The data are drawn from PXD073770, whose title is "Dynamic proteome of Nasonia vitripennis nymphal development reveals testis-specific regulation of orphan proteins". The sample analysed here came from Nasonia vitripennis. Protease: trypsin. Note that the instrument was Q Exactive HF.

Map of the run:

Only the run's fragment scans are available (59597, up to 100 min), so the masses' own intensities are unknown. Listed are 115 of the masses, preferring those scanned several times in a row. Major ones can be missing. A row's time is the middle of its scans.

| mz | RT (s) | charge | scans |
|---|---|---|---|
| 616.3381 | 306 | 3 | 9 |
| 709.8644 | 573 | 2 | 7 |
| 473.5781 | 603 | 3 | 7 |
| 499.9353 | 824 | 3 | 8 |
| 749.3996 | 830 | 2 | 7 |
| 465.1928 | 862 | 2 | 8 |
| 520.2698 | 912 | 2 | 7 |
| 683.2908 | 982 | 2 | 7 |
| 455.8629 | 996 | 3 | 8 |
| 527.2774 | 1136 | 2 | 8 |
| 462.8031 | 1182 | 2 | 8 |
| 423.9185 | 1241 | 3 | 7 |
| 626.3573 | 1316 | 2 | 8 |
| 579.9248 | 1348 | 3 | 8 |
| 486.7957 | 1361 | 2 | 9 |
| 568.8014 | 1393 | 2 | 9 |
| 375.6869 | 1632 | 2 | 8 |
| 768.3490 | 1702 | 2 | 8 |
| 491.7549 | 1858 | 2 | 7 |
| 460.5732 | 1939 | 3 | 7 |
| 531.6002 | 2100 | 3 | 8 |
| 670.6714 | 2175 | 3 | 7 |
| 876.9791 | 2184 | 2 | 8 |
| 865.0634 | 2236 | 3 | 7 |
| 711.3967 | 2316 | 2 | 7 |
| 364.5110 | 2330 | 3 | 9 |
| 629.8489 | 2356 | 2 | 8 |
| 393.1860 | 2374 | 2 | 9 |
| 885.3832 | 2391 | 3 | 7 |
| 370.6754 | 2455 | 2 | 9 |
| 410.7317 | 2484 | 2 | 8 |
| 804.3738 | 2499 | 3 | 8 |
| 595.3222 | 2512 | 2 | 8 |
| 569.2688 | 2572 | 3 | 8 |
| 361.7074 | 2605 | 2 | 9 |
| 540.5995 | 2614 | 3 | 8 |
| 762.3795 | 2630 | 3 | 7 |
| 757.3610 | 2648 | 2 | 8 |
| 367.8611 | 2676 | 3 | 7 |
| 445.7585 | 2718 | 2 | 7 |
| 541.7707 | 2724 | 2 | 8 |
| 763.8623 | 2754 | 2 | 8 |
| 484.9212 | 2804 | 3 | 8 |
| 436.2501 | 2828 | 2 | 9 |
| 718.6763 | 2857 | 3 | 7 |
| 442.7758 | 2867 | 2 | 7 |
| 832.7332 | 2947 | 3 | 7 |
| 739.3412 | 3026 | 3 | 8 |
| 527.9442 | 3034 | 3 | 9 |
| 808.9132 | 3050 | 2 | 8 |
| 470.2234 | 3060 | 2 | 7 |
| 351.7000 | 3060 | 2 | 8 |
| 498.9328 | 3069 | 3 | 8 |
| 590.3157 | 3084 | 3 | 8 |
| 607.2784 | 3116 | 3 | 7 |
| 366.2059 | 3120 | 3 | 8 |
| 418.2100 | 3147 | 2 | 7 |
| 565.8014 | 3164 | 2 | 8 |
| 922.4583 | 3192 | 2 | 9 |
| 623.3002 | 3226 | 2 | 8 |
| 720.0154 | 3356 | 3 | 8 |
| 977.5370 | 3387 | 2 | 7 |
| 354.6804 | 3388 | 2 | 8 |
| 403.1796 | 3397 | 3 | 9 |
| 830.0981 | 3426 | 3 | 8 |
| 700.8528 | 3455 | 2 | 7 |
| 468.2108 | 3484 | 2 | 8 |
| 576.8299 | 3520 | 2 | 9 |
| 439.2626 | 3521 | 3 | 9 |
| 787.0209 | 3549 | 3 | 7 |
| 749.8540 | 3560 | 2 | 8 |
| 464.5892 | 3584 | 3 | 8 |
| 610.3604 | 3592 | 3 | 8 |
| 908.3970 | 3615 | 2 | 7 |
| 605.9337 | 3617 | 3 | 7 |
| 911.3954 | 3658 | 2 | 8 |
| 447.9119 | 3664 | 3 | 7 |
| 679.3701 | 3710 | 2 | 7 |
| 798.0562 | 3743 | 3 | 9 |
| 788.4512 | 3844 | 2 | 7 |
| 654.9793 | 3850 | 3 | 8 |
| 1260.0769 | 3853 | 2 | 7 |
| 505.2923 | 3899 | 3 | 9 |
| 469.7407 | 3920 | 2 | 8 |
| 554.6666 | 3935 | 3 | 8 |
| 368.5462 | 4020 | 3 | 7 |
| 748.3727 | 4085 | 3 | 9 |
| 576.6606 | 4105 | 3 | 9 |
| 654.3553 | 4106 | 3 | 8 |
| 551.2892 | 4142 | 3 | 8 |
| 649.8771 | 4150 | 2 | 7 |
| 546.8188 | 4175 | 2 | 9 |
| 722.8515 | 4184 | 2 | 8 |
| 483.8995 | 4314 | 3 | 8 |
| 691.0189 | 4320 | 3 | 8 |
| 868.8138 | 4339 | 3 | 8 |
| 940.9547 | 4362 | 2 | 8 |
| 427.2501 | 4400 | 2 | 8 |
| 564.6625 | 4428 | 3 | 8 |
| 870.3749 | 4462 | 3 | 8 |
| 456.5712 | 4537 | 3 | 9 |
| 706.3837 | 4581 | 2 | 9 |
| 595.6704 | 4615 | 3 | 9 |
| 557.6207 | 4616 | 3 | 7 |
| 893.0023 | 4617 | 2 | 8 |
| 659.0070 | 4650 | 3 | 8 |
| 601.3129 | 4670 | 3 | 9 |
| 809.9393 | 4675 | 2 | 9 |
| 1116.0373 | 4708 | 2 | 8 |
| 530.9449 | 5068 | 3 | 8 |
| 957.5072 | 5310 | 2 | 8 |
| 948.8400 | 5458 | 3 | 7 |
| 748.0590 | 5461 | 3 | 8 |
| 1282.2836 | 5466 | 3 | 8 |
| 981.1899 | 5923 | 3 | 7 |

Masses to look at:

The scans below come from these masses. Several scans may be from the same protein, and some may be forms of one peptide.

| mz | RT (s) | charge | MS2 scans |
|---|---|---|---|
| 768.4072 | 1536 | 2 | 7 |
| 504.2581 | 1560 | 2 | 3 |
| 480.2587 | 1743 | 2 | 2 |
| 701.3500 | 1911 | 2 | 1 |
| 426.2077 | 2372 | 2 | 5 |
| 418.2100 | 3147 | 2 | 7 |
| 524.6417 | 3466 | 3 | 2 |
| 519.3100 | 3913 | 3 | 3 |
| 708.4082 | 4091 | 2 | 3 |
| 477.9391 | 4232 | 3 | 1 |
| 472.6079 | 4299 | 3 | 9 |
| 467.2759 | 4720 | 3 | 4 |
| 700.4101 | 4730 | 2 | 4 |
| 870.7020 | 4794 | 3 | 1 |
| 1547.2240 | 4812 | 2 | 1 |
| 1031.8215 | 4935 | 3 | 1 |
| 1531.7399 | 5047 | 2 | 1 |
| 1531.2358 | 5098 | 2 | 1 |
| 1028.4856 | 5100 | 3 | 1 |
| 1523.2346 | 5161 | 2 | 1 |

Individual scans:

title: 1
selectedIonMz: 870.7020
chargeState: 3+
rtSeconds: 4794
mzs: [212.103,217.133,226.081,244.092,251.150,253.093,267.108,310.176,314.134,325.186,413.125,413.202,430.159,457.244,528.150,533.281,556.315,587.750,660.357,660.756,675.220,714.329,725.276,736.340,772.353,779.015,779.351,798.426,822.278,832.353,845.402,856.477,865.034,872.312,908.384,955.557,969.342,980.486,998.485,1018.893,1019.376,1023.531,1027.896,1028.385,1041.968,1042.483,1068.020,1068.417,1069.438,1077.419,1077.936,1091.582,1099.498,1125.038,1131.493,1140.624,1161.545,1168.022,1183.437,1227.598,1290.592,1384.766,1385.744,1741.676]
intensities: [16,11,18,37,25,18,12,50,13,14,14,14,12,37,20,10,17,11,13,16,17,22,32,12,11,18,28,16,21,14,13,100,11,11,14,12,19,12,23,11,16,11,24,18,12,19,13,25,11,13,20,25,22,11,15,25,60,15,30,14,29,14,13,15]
Candidate: N(deam)C(cam)HDFFFVDHEYEPSEVFYK [confident, 99%]
From: Uncharacterized protein (100118565, A0A7M6UW47)
Fragment ions:
253.093,HD internal
267.108,HE internal
310.176,y2
314.134,EPS internal
413.125,b3
413.202,PSEV internal
457.244,y3
528.150,b4
556.315,y4
660.756,b10^2
675.220,b5
714.329,y11^2
725.276,b11^2
779.015,y18^3
779.351,y18^3 M+1
822.278,b6
832.353,y19^3
865.034,precursor-NH3^3
969.342,b7
980.486,y8-H2O
998.485,y8
1018.893,b16-H2O^2
1019.376,b16-NH3^2
1027.896,b16^2
1041.968,y16^2
1068.417,b8
1077.419,b17^2
1099.498,y17^2
1161.545,y9
1168.022,y18^2
1183.437,b9
1290.592,y10
1741.676,b13

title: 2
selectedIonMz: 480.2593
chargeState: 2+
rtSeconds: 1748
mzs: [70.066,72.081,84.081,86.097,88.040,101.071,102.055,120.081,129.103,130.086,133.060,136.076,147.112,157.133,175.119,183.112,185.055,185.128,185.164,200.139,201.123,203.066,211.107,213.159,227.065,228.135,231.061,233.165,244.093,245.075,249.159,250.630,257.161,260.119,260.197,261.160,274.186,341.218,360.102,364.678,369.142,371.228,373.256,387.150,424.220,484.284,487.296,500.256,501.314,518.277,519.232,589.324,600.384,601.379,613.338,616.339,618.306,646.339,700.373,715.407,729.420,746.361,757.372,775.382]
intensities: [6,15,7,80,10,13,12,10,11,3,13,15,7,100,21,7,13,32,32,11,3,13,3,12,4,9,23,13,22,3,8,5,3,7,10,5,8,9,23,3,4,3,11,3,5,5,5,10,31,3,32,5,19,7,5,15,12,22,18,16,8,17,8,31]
Candidate: AIEGAEELK [fairly confident, 90%]
From: Uncharacterized protein (100118565, A0A7M6UW47)
Fragment ions:
84.081,Imm-K-NH3
86.097,Imm-L/I
102.055,Imm-E
129.103,y1-H2O
130.086,y1-NH3
147.112,y1
157.133,a2
185.128,b2
260.197,y2
371.228,y3-H2O
387.150,EGAE internal
424.220,b5-H2O
518.277,y4
589.324,y5
646.339,y6
757.372,y7-H2O
775.382,y7
Looks chimeric with: LVQVPC(cam)SR (2+, m/z 479.76): y1 175.119, b2 213.159, b3 341.218, y4 519.232, y5 618.306, y6 746.361

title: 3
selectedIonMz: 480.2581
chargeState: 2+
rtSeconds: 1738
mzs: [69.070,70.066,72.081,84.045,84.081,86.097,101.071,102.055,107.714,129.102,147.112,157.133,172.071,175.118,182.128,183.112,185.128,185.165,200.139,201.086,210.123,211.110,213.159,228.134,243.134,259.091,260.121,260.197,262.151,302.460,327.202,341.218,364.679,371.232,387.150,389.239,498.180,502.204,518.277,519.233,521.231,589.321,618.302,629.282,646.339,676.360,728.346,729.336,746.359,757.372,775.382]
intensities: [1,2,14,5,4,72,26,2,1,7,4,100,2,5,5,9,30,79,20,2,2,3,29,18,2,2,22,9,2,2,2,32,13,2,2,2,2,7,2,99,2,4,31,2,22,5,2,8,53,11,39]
Same precursor as scan 2 and at about the same time. Recurring here: that scan's b2, y1, y2, y4, y5, y6 and y7.
Candidate: AIEGAEELK [confident, 99%]
From: Uncharacterized protein (100118565, A0A7M6UW47)
Fragment ions:
84.045,Imm-E-H2O
84.081,Imm-K-NH3
86.097,Imm-L/I
102.055,Imm-E
129.102,y1-H2O
147.112,y1
157.133,a2
185.128,b2
260.197,y2
371.232,y3-H2O
387.150,EGAE internal
389.239,y3
518.277,y4
589.321,y5
646.339,y6
757.372,y7-H2O
775.382,y7
Looks chimeric with: LVQVPC(cam)SR (2+, m/z 479.76): y1 175.118, b2 213.159, y2 262.151, b3 341.218, y4 519.233, y5 618.302, y6 746.359

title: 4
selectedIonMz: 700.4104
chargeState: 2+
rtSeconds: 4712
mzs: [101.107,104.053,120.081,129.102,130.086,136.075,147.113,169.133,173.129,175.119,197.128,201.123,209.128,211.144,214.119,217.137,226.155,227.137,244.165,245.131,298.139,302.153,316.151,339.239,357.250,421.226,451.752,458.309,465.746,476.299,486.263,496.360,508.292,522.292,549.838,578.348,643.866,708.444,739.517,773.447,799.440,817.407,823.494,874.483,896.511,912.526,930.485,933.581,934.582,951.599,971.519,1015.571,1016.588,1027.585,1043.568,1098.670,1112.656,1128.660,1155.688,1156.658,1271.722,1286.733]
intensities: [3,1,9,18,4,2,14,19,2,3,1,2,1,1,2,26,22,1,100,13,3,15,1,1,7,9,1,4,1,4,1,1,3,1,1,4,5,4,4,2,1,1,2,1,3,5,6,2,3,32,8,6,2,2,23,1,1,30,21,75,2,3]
Candidate: LMGFPDRLLLPK [confident, 99%]
From: Uncharacterized protein (100118565, A0A7M6UW47)
Fragment ions:
101.107,Imm-K
104.053,Imm-M
120.081,Imm-F
129.102,y1-H2O
130.086,y1-NH3
147.113,y1
211.144,LP internal
217.137,a2
226.155,y2-H2O
227.137,y2-NH3
244.165,y2
245.131,b2
302.153,b3
339.239,y3-H2O
357.250,y3
465.746,b8^2
476.299,y8^2
496.360,RLLL internal
522.292,b9^2
549.838,y9^2
578.348,y10^2
643.866,y11^2
708.444,PDRLLL internal
739.517,y6
817.407,b7
930.485,b8
933.581,y8-H2O
951.599,y8
1015.571,a9
1043.568,b9
1098.670,y9
1128.660,a10
1155.688,y10
1156.658,b10
1286.733,y11

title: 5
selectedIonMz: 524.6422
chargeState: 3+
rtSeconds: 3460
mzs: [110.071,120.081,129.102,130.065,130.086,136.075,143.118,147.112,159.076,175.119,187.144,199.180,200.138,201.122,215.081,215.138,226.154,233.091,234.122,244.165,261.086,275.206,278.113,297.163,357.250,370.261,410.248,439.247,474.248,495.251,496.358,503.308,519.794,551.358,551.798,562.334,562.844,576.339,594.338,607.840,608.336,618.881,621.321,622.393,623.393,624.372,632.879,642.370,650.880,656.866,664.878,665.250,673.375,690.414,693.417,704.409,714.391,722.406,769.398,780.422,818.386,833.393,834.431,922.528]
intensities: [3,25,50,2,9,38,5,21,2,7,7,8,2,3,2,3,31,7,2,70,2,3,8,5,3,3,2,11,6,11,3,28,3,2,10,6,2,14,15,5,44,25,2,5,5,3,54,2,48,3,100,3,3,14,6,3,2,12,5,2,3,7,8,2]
Compared with scan 4, the neutral mass is about 172.10 Da heavier. Recurring here: scan 4's y1, y2 and y3. Shifted by that mass, divided by the ion's charge: that scan's b3 to 474.248 (b4 here), b8^2 to 551.798 (b9^2 here), b9^2 to 608.336 (b10^2 here).
Candidate: RLM(ox)GFPDRLLLPK [confident, 99%]
From: Uncharacterized protein (100118565, A0A7M6UW47)
Fragment ions:
120.081,Imm-F
129.102,y1-H2O
130.086,y1-NH3
147.112,y1
226.154,y2-H2O
244.165,y2
357.250,y3
370.261,y6^2
410.248,b4-CH4SO
474.248,b4
495.251,b8^2
496.358,RLLL internal
503.308,precursor-CH4SO^3
551.798,b9^2
608.336,b10^2
621.321,b5
664.878,b11^2
704.409,b12-H2O^2
769.398,b7-CH4SO
833.393,b7

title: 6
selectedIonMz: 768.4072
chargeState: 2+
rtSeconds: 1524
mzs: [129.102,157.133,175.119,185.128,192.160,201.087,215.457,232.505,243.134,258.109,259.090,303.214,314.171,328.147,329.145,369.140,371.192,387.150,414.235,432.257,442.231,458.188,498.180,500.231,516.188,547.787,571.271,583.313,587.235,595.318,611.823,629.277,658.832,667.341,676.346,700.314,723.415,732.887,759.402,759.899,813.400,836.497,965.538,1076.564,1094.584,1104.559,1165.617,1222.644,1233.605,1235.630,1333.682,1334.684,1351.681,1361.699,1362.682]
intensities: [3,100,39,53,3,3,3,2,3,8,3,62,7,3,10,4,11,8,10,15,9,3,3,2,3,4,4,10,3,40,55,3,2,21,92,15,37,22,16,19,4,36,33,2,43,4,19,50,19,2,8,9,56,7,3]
Compared with scan 2, the neutral mass is about 576.30 Da heavier. Recurring here: scan 2's b2. Moved by the same mass: scan 2's y1 to 723.415 (y5 here), y2 to 836.497 (y6 here), y4 to 1094.584 (y8 here), y5 to 1165.617 (y9 here), y6 to 1222.644 (y10 here).
Candidate: AIEGAEELKYEKR [confident, 99%]
From: Uncharacterized protein (100118565, A0A7M6UW47)
Fragment ions:
157.133,a2
175.119,y1
185.128,b2
201.087,AE internal
243.134,IE internal
258.109,EGA internal
259.090,EE internal
303.214,y2
314.171,b3
371.192,b4
387.150,EGAE internal
414.235,a5
432.257,y3
442.231,b5
571.271,b6
583.313,y9^2
595.318,y4
611.823,y10^2
667.341,y11-H2O^2
676.346,y11^2
700.314,b7
723.415,y5
732.887,y12^2
759.402,precursor-H2O^2
759.899,precursor-NH3^2
813.400,b8
836.497,y6
965.538,y7
1076.564,y8-H2O
1094.584,y8
1104.559,b10
1165.617,y9
1222.644,y10
1233.605,b11
1333.682,y11-H2O
1334.684,y11-H2O M+1
1351.681,y11
1361.699,b12

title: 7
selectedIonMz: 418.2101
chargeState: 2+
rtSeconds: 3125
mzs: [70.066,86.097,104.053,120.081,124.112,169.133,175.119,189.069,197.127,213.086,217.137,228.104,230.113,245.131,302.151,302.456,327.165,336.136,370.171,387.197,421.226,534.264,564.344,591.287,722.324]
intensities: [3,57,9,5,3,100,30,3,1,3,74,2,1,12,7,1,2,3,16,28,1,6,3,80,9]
Compared with scan 4, this peptide measures about 564.40 Da lighter. Recurring here: scan 4's b2 and b3. Shifted by that mass: that scan's y6 to 175.119 (y1 here), y8 to 387.197 (y3 here), y9 to 534.264 (y4 here), y10 to 591.287 (y5 here), y11 to 722.324 (y6 here).
Candidate: LMGFPDR [confident, 99%]
From: Uncharacterized protein (100118565, A0A7M6UW47)
Fragment ions:
70.066,Imm-P
86.097,Imm-L/I
104.053,Imm-M
120.081,Imm-F
175.119,y1
189.069,MG internal
213.086,PD internal
217.137,a2
245.131,b2
302.151,b3
336.136,MGF internal
370.171,y3-NH3
387.197,y3
534.264,y4
591.287,y5
722.324,y6

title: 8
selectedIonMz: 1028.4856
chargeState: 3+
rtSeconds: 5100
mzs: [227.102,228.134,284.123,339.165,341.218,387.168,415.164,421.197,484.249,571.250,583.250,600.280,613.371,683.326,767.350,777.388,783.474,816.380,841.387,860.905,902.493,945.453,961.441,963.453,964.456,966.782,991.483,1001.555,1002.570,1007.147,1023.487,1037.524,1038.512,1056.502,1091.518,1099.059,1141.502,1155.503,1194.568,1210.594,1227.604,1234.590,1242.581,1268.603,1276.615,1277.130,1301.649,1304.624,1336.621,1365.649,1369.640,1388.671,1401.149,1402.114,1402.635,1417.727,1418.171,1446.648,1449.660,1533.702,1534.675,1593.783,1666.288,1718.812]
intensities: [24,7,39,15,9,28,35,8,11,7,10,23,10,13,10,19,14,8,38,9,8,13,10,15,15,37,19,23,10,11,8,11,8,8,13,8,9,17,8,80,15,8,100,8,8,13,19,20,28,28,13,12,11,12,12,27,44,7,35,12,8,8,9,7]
Candidate: unidentified

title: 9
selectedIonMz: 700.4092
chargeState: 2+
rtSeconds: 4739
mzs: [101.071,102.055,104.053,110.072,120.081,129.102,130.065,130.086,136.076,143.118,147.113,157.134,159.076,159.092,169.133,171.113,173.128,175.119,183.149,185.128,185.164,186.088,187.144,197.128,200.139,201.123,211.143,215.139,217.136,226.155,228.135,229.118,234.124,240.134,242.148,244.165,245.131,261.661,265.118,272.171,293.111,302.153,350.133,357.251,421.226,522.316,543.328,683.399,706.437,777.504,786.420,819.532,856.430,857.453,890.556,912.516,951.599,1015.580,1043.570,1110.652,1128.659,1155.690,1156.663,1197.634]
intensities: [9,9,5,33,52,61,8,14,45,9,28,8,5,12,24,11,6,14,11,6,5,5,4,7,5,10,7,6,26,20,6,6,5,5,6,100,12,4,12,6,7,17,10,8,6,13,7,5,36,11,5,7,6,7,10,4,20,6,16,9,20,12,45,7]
The same precursor as scan 4 and at about the same time. Recurring here: scan 4's b3, b9, b10, y1, y2, y3, y8 and y10.
Candidate: LMGFPDRLLLPK [confident, 99%]
From: Uncharacterized protein (100118565, A0A7M6UW47)
Fragment ions:
104.053,Imm-M
120.081,Imm-F
129.102,y1-H2O
130.086,y1-NH3
147.113,y1
217.136,a2
226.155,y2-H2O
244.165,y2
245.131,b2
302.153,b3
357.251,y3
951.599,y8
1015.580,a9
1043.570,b9
1128.659,a10
1155.690,y10
1156.663,b10

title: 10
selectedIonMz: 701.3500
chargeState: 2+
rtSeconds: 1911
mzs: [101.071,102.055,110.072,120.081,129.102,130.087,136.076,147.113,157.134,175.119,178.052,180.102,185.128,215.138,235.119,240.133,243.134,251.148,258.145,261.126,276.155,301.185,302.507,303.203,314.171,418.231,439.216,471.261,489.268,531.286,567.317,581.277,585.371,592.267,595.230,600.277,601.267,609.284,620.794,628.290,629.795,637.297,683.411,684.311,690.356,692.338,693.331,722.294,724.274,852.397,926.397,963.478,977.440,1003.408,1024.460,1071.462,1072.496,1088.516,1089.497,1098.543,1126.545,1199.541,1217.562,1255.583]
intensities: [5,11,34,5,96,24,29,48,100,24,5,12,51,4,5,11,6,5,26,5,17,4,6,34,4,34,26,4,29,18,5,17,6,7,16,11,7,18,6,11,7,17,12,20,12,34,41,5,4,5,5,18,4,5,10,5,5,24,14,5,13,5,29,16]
Compared with scan 6, the neutral mass is about 134.11 Da lighter. Shared peaks include that scan's b2 and b3. Shifted by that mass, divided by the ion's charge: scan 6's y10 to 1088.516 (y9 here), y11 to 1217.562 (y10 here), y11^2 to 609.284 (y10^2 here).
Candidate: AIEGAEELKYEK, carrying a sodium ion in place of a proton (+21.982 Da) at an undetermined site [fairly confident, 90%]
From: Uncharacterized protein (100118565, A0A7M6UW47)
Fragment ions:
102.055,Imm-E
129.102,y1-H2O
130.087,y1-NH3
136.076,Imm-Y
147.113,y1
157.134,a2
185.128,b2
215.138,IE-CO internal
243.134,IE internal
258.145,y2-H2O
276.155,y2
314.171,b3
439.216,y3
567.317,y4
600.277,y10-H2O^2
609.284,y10^2
628.290,b11^2
692.338,precursor-H2O^2
722.294,b7
963.478,b9
1088.516,y9
1098.543,a10
1126.545,b10
1199.541,y10-H2O
1217.562,y10
1255.583,b11

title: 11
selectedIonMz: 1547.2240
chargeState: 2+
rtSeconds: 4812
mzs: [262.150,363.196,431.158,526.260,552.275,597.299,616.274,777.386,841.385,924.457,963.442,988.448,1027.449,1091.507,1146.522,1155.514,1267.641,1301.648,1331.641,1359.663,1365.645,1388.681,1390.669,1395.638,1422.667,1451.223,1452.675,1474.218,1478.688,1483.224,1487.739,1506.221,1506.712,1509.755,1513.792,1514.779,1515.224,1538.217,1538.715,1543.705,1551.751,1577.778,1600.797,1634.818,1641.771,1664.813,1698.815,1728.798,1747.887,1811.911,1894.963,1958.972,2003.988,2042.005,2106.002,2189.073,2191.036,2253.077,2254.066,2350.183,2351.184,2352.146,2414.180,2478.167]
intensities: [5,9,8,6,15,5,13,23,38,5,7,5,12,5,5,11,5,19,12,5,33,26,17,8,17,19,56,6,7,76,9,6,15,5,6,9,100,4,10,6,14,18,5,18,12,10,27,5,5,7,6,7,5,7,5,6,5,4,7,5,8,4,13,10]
Candidate: GKPEGMPFQM(diox)FIFVSPIQGEPM(ox)AYTSR [tentative, 50%] or GKPEGM(diox)PFQMFIFVSPIQGEPM(ox)AYTSR [doubtful, 35%] or none of these [doubtful, 15%]
Too few site-determining ions to place the modification firmly.
From: Uncharacterized protein (100118565, A0A7M6UW47)
Fragment ions, taking the likeliest candidate:
262.150,y2
363.196,y3
431.158,GEPM(ox) internal
526.260,y4
597.299,y5
777.386,y7-CH4SO
841.385,y7
1027.449,y9
1091.507,y10-CH4SO
1155.514,y10
1301.648,y12-CH4SO
1365.645,y12
1388.681,y13-CH4SO
1395.638,b12
1452.675,y13
1487.739,y14-CH4SO
1515.224,precursor-CH4SO^2
1538.217,precursor-H2O^2
1538.715,precursor-NH3^2
1551.751,y14
1634.818,y15-CH4SO
1641.771,b14
1698.815,y15
1728.798,b15
1747.887,y16-CH4SO
1811.911,y16
1894.963,y17-CH4SO
1958.972,y17
2106.002,b19-H2O
2253.077,b20
2254.066,b20 M+1

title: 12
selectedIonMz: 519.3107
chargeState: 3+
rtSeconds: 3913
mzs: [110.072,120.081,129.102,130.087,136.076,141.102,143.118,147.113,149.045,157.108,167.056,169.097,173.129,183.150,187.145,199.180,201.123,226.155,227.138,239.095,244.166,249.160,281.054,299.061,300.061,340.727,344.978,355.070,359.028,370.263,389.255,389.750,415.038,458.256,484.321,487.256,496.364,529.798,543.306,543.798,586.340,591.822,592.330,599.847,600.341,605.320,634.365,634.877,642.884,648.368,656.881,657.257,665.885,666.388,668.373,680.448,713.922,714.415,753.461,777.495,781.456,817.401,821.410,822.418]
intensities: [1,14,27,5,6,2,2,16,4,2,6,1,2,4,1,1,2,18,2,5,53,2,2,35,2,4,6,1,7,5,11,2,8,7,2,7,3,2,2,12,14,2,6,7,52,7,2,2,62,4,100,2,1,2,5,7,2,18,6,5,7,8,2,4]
Against scan 5, this peptide measures about 15.99 Da lighter. Recurring here: scan 5's y1, y2 and y6^2. Shifted by that mass, divided by the ion's charge: scan 5's b4 to 458.256, b5 to 605.320, b7 to 817.401, b8^2 to 487.256, b9^2 to 543.798.
Candidate: RLMGFPDRLLLPK [confident, 99%]
From: Uncharacterized protein (100118565, A0A7M6UW47)
Fragment ions:
120.081,Imm-F
129.102,y1-H2O
130.087,y1-NH3
147.113,y1
226.155,y2-H2O
227.138,y2-NH3
244.166,y2
370.263,y6^2
458.256,b4
487.256,b8^2
496.364,RLLL internal
543.798,b9^2
591.822,b10-NH3^2
600.341,b10^2
605.320,b5
648.368,b11-NH3^2
656.881,b11^2
817.401,b7

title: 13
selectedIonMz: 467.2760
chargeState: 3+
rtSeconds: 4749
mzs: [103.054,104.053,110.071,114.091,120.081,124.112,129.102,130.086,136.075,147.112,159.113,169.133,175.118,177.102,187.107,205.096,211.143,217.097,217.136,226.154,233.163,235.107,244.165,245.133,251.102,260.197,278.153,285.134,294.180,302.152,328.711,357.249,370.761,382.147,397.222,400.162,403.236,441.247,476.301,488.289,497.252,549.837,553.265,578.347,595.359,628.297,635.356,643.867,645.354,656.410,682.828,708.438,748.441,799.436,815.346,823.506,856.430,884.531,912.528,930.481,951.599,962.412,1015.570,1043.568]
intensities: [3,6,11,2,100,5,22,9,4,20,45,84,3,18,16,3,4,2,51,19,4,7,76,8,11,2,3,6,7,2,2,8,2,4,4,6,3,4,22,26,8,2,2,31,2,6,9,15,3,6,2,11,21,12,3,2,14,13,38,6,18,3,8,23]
Same neutral mass as scan 4, in a different charge state. Recurring here: that scan's y1, y2, y3, y8, y8^2, y9^2, y10^2 and y11^2.
Candidate: LMGFPDRLLLPK [confident, 99%]
From: Uncharacterized protein (100118565, A0A7M6UW47)
Fragment ions:
104.053,Imm-M
120.081,Imm-F
129.102,y1-H2O
130.086,y1-NH3
147.112,y1
177.102,GF-CO internal
205.096,GF internal
211.143,LP internal
217.136,a2
226.154,y2-H2O
244.165,y2
245.133,b2
302.152,b3
357.249,y3
476.301,y8^2
549.837,y9^2
578.347,y10^2
595.359,PDRLL internal
635.356,y11-NH3^2
643.867,y11^2
708.438,PDRLLL internal
930.481,b8
951.599,y8
1015.570,a9
1043.568,b9
Looks chimeric with: FDFHGPNFFFK (3+, m/z 468.22): y2 294.180, y3 441.247, b7 815.346, y7 856.430, b8 962.412

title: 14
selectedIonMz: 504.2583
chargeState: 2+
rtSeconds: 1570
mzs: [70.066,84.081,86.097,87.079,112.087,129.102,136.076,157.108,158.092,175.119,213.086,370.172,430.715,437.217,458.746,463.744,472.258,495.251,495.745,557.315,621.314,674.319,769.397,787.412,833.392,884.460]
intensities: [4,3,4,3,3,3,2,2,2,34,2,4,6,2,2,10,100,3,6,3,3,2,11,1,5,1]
Candidate: RLM(ox)GFPDR [fairly confident, 90%]
From: Uncharacterized protein (100118565, A0A7M6UW47)
Fragment ions:
70.066,Imm-P
86.097,Imm-L/I
112.087,Imm-R-NH3
157.108,y1-H2O
158.092,y1-NH3
175.119,y1
370.172,y3-NH3
472.258,precursor-CH4SO^2
495.251,precursor-H2O^2
495.745,precursor-NH3^2
557.315,b5-CH4SO
621.314,b5
769.397,b7-CH4SO
787.412,y7-CH4SO
833.392,b7

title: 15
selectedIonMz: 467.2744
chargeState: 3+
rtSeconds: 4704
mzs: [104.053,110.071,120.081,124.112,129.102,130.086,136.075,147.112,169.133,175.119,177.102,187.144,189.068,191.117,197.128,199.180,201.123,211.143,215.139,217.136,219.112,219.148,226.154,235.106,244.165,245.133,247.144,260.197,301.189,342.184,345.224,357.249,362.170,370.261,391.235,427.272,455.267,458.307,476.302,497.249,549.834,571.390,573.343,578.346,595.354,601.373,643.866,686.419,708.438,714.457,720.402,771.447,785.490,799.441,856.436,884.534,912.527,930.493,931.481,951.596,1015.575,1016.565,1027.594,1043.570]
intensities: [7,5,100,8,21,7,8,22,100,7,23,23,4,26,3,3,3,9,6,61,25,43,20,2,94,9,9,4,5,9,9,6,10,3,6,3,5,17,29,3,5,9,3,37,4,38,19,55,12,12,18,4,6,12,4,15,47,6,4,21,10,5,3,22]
Same neutral mass as scan 9, at another charge. Shared peaks include scan 9's b2, b9, y1, y2, y3 and y8.
Candidate: LMGFPDRLLLPK [confident, 99%]
From: Uncharacterized protein (100118565, A0A7M6UW47)
Fragment ions:
104.053,Imm-M
120.081,Imm-F
129.102,y1-H2O
130.086,y1-NH3
147.112,y1
217.136,a2
226.154,y2-H2O
244.165,y2
245.133,b2
357.249,y3
370.261,y6^2
476.302,y8^2
549.834,y9^2
578.346,y10^2
595.354,PDRLL internal
643.866,y11^2
708.438,PDRLLL internal
930.493,b8
951.596,y8
1015.575,a9
1043.570,b9

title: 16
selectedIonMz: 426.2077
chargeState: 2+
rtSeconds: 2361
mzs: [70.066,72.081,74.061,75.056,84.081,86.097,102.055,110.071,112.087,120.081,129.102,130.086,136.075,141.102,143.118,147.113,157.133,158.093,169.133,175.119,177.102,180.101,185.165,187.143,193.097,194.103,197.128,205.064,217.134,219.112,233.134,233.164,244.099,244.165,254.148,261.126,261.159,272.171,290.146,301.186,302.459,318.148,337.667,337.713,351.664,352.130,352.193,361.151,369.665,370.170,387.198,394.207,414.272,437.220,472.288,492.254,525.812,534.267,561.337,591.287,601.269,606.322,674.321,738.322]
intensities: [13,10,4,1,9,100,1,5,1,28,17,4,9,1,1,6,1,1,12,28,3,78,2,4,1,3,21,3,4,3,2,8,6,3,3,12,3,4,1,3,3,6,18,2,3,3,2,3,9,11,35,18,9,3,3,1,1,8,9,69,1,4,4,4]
Against scan 7, the neutral mass is about 16.00 Da heavier. The peaks in common include that scan's y1, y3, y4 and y5. Moved by the same mass: that scan's b2 to 261.126, b3 to 318.148, y6 to 738.322.
Candidate: LM(ox)GFPDR [confident, 99%]
From: Uncharacterized protein (100118565, A0A7M6UW47)
Fragment ions:
70.066,Imm-P
86.097,Imm-L/I
112.087,Imm-R-NH3
120.081,Imm-F
158.093,y1-NH3
175.119,y1
197.128,b2-CH4SO
205.064,M(ox)G internal
233.134,a2
254.148,b3-CH4SO
261.126,b2
290.146,y2
318.148,b3
337.667,y6-CH4SO^2
352.130,M(ox)GF internal
361.151,y6-NH3^2
369.665,y6^2
370.170,y3-NH3
387.198,y3
394.207,precursor-CH4SO^2
534.267,y4
591.287,y5
674.321,y6-CH4SO
738.322,y6

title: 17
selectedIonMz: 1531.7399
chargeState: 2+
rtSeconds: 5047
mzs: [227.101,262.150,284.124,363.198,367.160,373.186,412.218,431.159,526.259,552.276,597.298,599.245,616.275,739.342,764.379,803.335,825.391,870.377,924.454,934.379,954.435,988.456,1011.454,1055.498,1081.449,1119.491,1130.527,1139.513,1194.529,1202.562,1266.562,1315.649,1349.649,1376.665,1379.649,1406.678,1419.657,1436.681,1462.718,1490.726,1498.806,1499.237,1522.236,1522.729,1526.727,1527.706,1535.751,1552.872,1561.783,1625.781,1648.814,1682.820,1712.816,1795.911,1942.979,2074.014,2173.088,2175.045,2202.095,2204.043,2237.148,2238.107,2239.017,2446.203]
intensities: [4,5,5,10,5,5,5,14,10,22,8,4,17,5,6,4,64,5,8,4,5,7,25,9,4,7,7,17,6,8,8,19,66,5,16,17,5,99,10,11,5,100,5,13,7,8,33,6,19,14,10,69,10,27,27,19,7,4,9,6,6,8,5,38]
Candidate: GKPEGM(ox)PFQMFIFVSPIQGEPMAYTSR isolated at M+1 [confident, 99%]
From: Uncharacterized protein (100118565, A0A7M6UW47)
Fragment ions:
227.101,PE internal
262.150,y2
284.124,PEG internal
363.198,y3
373.186,PFQ internal
412.218,b4
431.159,PEGM(ox) internal
526.259,y4
552.276,b6-CH4SO
597.298,y5
599.245,b6-NH3
616.275,b6
764.379,PFQMFI internal
825.391,y7
924.454,b9-CH4SO
954.435,y8
988.456,b9
1011.454,y9
1055.498,b10-CH4SO
1119.491,b10
1139.513,y10
1202.562,b11-CH4SO
1266.562,b11
1315.649,b12-CH4SO
1349.649,y12
1379.649,b12
1419.657,y13-NH3
1436.681,y13
1462.718,b13-CH4SO
1499.237,precursor-CH4SO^2
1522.236,precursor-H2O^2
1522.729,precursor-NH3^2
1526.727,b13
1535.751,y14
1561.783,b14-CH4SO
1625.781,b14
1648.814,b15-CH4SO
1682.820,y15
1712.816,b15
1795.911,y16
1942.979,y17
2074.014,y18
2173.088,b20-CH4SO
2446.203,y21

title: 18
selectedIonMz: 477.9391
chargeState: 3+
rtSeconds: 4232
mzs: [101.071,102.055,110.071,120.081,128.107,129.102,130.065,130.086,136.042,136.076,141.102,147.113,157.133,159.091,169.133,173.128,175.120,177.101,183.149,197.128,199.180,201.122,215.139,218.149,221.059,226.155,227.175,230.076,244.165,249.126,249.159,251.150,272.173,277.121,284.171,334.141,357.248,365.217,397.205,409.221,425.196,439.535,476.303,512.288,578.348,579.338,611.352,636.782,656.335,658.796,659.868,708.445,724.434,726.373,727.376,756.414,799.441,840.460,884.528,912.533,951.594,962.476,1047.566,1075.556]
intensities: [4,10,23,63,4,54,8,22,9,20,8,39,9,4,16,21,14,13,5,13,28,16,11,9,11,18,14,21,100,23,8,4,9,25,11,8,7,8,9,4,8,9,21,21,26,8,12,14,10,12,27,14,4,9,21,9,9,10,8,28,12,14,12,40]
Relative to scan 4, the neutral mass is about 31.99 Da heavier. Shared peaks include scan 4's y1, y2, y3, y8, y8^2 and y10^2. Moved by the same mass, divided by the ion's charge: scan 4's b2 to 277.121, b3 to 334.141, b8 to 962.476, b9 to 1075.556, y11^2 to 659.868.
Candidate: LM(diox)GFPDRLLLPK [fairly confident, 90%]
From: Uncharacterized protein (100118565, A0A7M6UW47)
Fragment ions:
120.081,Imm-F
129.102,y1-H2O
130.086,y1-NH3
147.113,y1
199.180,LL-CO internal
221.059,M(diox)G internal
226.155,y2-H2O
227.175,LL internal
244.165,y2
249.126,a2
277.121,b2
334.141,b3
357.248,y3
425.196,b7^2
476.303,y8^2
578.348,y10^2
659.868,y11^2
951.594,y8
962.476,b8
1047.566,a9
1075.556,b9

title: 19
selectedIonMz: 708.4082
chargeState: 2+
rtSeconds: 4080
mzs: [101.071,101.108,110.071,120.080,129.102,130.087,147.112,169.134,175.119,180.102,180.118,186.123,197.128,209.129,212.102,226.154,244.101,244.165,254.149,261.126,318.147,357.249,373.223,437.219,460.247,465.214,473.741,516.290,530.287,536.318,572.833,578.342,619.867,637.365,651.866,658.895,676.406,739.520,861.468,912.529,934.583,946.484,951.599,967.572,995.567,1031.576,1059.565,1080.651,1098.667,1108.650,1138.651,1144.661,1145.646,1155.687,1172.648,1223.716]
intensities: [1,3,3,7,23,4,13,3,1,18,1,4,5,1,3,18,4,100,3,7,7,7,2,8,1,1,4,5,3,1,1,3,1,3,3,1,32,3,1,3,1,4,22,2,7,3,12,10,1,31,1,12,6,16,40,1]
Against scan 4, the neutral mass is about 16.00 Da heavier. Shared peaks include that scan's y1, y2, y3, y6, y8, y9, y10 and y10^2. Shifted by that mass, divided by the ion's charge: scan 4's b2 to 261.126, b3 to 318.147, b8 to 946.484, b8^2 to 473.741, b9 to 1059.565.
Candidate: LM(ox)GFPDRLLLPK [confident, 99%]
From: Uncharacterized protein (100118565, A0A7M6UW47)
Fragment ions:
101.108,Imm-K
120.080,Imm-F
129.102,y1-H2O
130.087,y1-NH3
147.112,y1
197.128,b2-CH4SO
226.154,y2-H2O
244.165,y2
254.149,b3-CH4SO
261.126,b2
318.147,b3
357.249,y3
437.219,a4
465.214,b4
473.741,b8^2
530.287,b9^2
578.342,y10^2
619.867,y11-CH4SO^2
651.866,y11^2
676.406,precursor-CH4SO^2
739.520,y6
946.484,b8
951.599,y8
995.567,b9-CH4SO
1031.576,a9
1059.565,b9
1080.651,y9-H2O
1098.667,y9
1108.650,b10-CH4SO
1138.651,y10-NH3
1144.661,a10
1155.687,y10
1172.648,b10

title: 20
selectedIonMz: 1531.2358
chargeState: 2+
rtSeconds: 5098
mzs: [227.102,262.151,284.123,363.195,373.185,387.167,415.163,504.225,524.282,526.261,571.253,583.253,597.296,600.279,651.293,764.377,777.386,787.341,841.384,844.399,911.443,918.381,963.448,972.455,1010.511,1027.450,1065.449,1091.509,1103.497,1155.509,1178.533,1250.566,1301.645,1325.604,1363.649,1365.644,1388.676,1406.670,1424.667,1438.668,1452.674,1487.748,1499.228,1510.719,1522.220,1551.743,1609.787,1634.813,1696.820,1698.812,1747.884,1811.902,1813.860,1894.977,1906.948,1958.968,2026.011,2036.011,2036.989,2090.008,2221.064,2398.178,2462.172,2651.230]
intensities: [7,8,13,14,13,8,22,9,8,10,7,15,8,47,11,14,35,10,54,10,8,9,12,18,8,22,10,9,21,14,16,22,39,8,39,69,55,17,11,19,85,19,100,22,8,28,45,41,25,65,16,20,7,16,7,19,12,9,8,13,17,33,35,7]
Candidate: GKPEGMPFQMFIFVSPIQGEPM(ox)AYTSR [confident, 99%]
From: Uncharacterized protein (100118565, A0A7M6UW47)
Fragment ions:
227.102,PE internal
262.151,y2
284.123,PEG internal
363.195,y3
373.185,PFQ internal
415.163,PEGM internal
504.225,MPFQ internal
526.261,y4
583.253,b6-NH3
597.296,y5
600.279,b6
651.293,PFQMF internal
764.377,PFQMFI internal
777.386,y7-CH4SO
841.384,y7
844.399,b8
963.448,y9-CH4SO
972.455,b9
1027.450,y9
1091.509,y10-CH4SO
1103.497,b10
1155.509,y10
1250.566,b11
1301.645,y12-CH4SO
1363.649,b12
1365.644,y12
1388.676,y13-CH4SO
1406.670,y25-CH4SO^2
1438.668,y25^2
1452.674,y13
1487.748,y14-CH4SO
1499.228,precursor-CH4SO^2
1510.719,b13
1522.220,precursor-H2O^2
1551.743,y14
1609.787,b14
1634.813,y15-CH4SO
1696.820,b15
1698.812,y15
1811.902,y16
1906.948,b17
1958.968,y17
2026.011,y18-CH4SO
2090.008,y18
2221.064,b20
2398.178,y21-CH4SO
2462.172,y21

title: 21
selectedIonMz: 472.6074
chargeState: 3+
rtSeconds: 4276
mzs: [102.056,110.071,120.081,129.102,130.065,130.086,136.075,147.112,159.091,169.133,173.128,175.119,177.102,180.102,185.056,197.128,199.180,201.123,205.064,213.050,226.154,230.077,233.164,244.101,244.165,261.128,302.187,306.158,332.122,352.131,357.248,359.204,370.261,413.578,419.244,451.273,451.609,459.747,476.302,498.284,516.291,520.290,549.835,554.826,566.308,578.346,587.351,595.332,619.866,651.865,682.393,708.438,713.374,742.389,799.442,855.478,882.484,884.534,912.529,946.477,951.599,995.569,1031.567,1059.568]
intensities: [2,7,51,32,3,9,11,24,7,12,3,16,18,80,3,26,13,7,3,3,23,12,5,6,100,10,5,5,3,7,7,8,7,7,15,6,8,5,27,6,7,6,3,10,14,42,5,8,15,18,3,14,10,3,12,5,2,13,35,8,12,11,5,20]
Same neutral mass as scan 19, at another charge, but 3 min later. Recurring here: scan 19's b8, b9, y1, y2, y3, y8, y10^2 and y11^2.
Candidate: LM(ox)GFPDRLLLPK [confident, 99%]
From: Uncharacterized protein (100118565, A0A7M6UW47)
Fragment ions:
120.081,Imm-F
129.102,y1-H2O
130.086,y1-NH3
147.112,y1
197.128,b2-CH4SO
226.154,y2-H2O
244.165,y2
261.128,b2
352.131,M(ox)GF internal
357.248,y3
370.261,y6^2
451.273,precursor-CH4SO^3
451.609,precursor-CH4SO^3 M+1
476.302,y8^2
549.835,y9^2
578.346,y10^2
619.866,y11-CH4SO^2
651.865,y11^2
708.438,PDRLLL internal
882.484,b8-CH4SO
946.477,b8
951.599,y8
995.569,b9-CH4SO
1031.567,a9
1059.568,b9

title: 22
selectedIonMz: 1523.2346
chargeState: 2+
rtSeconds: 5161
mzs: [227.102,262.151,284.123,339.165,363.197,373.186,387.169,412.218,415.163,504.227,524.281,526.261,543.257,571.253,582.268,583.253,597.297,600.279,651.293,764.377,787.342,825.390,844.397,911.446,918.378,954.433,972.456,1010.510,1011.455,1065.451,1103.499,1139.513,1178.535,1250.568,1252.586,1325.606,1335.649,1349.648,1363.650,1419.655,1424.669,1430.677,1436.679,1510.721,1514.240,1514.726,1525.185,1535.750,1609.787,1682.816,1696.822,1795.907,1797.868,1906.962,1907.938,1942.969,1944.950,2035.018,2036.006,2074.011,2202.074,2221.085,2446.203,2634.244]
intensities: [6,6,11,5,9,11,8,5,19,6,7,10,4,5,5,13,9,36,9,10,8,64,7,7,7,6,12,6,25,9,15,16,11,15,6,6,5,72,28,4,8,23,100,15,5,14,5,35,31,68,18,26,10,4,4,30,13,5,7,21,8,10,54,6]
Relative to scan 20, this peptide measures about 16.00 Da lighter. Recurring here: scan 20's b14, b15, b17, b20, y2, y3, y4 and y5. Moved by the same mass: scan 20's y7 to 825.390, y9 to 1011.455, y10 to 1139.513, y12 to 1349.648, y13 to 1436.679.
Candidate: GKPEGMPFQMFIFVSPIQGEPMAYTSR [confident, 99%]
From: Uncharacterized protein (100118565, A0A7M6UW47)
Fragment ions:
227.102,PE internal
262.151,y2
284.123,PEG internal
363.197,y3
373.186,PFQ internal
412.218,b4
415.163,PEGM internal
504.227,MPFQ internal
526.261,y4
582.268,b6-H2O
583.253,b6-NH3
597.297,y5
600.279,b6
651.293,PFQMF internal
764.377,PFQMFI internal
825.390,y7
844.397,b8
954.433,y8
972.456,b9
1011.455,y9
1103.499,b10
1139.513,y10
1250.568,b11
1252.586,y11
1335.649,a12
1349.648,y12
1363.650,b12
1419.655,y13-NH3
1430.677,y25^2
1436.679,y13
1510.721,b13
1514.240,precursor-H2O^2
1514.726,precursor-NH3^2
1535.750,y14
1609.787,b14
1682.816,y15
1696.822,b15
1795.907,y16
1906.962,b17
1942.969,y17
2035.018,b18
2036.006,b18 M+1
2074.011,y18
2202.074,y19
2221.085,b20
2446.203,y21
2634.244,y23

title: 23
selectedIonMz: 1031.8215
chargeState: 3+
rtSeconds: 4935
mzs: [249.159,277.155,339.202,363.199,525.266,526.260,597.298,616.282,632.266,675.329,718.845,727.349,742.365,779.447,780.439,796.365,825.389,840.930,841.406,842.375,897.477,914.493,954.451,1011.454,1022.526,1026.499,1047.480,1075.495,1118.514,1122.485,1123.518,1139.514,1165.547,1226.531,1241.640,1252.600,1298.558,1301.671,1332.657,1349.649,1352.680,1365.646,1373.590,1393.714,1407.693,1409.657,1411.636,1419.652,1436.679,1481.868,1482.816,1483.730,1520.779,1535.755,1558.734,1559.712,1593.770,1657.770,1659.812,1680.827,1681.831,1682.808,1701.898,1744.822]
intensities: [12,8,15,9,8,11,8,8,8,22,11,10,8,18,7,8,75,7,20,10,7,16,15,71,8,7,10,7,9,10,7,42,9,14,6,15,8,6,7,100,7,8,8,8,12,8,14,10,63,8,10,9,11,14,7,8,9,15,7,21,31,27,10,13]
Relative to scan 20, the neutral mass is about 31.99 Da heavier. Recurring here: scan 20's y3, y4 and y5. Shifted by that mass: that scan's b6 to 632.266.
Candidate: GKPEGM(diox)PFQM(ox)FIFVSPIQGEPMAYTSR [leaning, 80%] or none of these [doubtful, 20%]
From: Uncharacterized protein (100118565, A0A7M6UW47), if the peptide is right
Fragment ions:
339.202,PIQ internal
363.199,y3
525.266,PIQGE internal
526.260,y4
597.298,y5
632.266,b6
675.329,y12^2
718.845,y13^2
825.389,y7
1011.454,y9
1122.485,y10-NH3
1139.514,y10
1252.600,y11
1298.558,b11
1349.649,y12
1411.636,b12
1419.652,y13-NH3
1436.679,y13
1535.755,y14
1593.770,b14-CH4SO
1657.770,b14
1682.808,y15
1744.822,b15

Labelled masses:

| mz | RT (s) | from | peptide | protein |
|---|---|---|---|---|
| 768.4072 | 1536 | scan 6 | AIEGAEELKYEKR | Uncharacterized protein (A0A7M6UW47) |
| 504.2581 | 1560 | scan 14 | RLM(ox)GFPDR | Uncharacterized protein (A0A7M6UW47) |
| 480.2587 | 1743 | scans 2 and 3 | AIEGAEELK | Uncharacterized protein (A0A7M6UW47) |
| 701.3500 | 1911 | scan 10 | AIEGAEELKYEK with a sodium ion in place of a proton (+21.982 Da); the site is not settled | Uncharacterized protein (A0A7M6UW47) |
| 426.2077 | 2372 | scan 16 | LM(ox)GFPDR | Uncharacterized protein (A0A7M6UW47) |
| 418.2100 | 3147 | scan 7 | LMGFPDR | Uncharacterized protein (A0A7M6UW47) |
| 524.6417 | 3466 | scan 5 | RLM(ox)GFPDRLLLPK | Uncharacterized protein (A0A7M6UW47) |
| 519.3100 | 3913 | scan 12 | RLMGFPDRLLLPK | Uncharacterized protein (A0A7M6UW47) |
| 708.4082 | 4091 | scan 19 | LM(ox)GFPDRLLLPK | Uncharacterized protein (A0A7M6UW47) |
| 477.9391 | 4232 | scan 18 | LM(diox)GFPDRLLLPK | Uncharacterized protein (A0A7M6UW47) |
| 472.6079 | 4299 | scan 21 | LM(ox)GFPDRLLLPK | Uncharacterized protein (A0A7M6UW47) |
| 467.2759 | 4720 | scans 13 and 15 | LMGFPDRLLLPK | Uncharacterized protein (A0A7M6UW47) |
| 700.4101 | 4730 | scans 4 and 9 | LMGFPDRLLLPK | Uncharacterized protein (A0A7M6UW47) |
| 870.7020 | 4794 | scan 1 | N(deam)C(cam)HDFFFVDHEYEPSEVFYK | Uncharacterized protein (A0A7M6UW47) |
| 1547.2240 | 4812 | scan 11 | GKPEGMPFQM(diox)FIFVSPIQGEPM(ox)AYTSR (site uncertain) | Uncharacterized protein (A0A7M6UW47) |
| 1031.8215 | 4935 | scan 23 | GKPEGM(diox)PFQM(ox)FIFVSPIQGEPMAYTSR (uncertain) | Uncharacterized protein (A0A7M6UW47), if the peptide is right |
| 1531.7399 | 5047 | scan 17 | GKPEGM(ox)PFQMFIFVSPIQGEPMAYTSR isolated at M+1 | Uncharacterized protein (A0A7M6UW47) |
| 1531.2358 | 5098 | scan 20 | GKPEGMPFQMFIFVSPIQGEPM(ox)AYTSR | Uncharacterized protein (A0A7M6UW47) |
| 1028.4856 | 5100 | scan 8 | not assigned | - |
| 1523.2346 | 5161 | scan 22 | GKPEGMPFQMFIFVSPIQGEPMAYTSR | Uncharacterized protein (A0A7M6UW47) |

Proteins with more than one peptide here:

- Scans 1, 2, 3, 4, 5, 6, 7, 9, 10, 11, 12, 13, 14, 15, 16, 17, 18, 19, 20, 21 and 22: 9 peptides of Uncharacterized protein (100118565, A0A7M6UW47). These scans cover residues 559-578 and 583-634 of its 683 residues. Scan 23 may belong here too.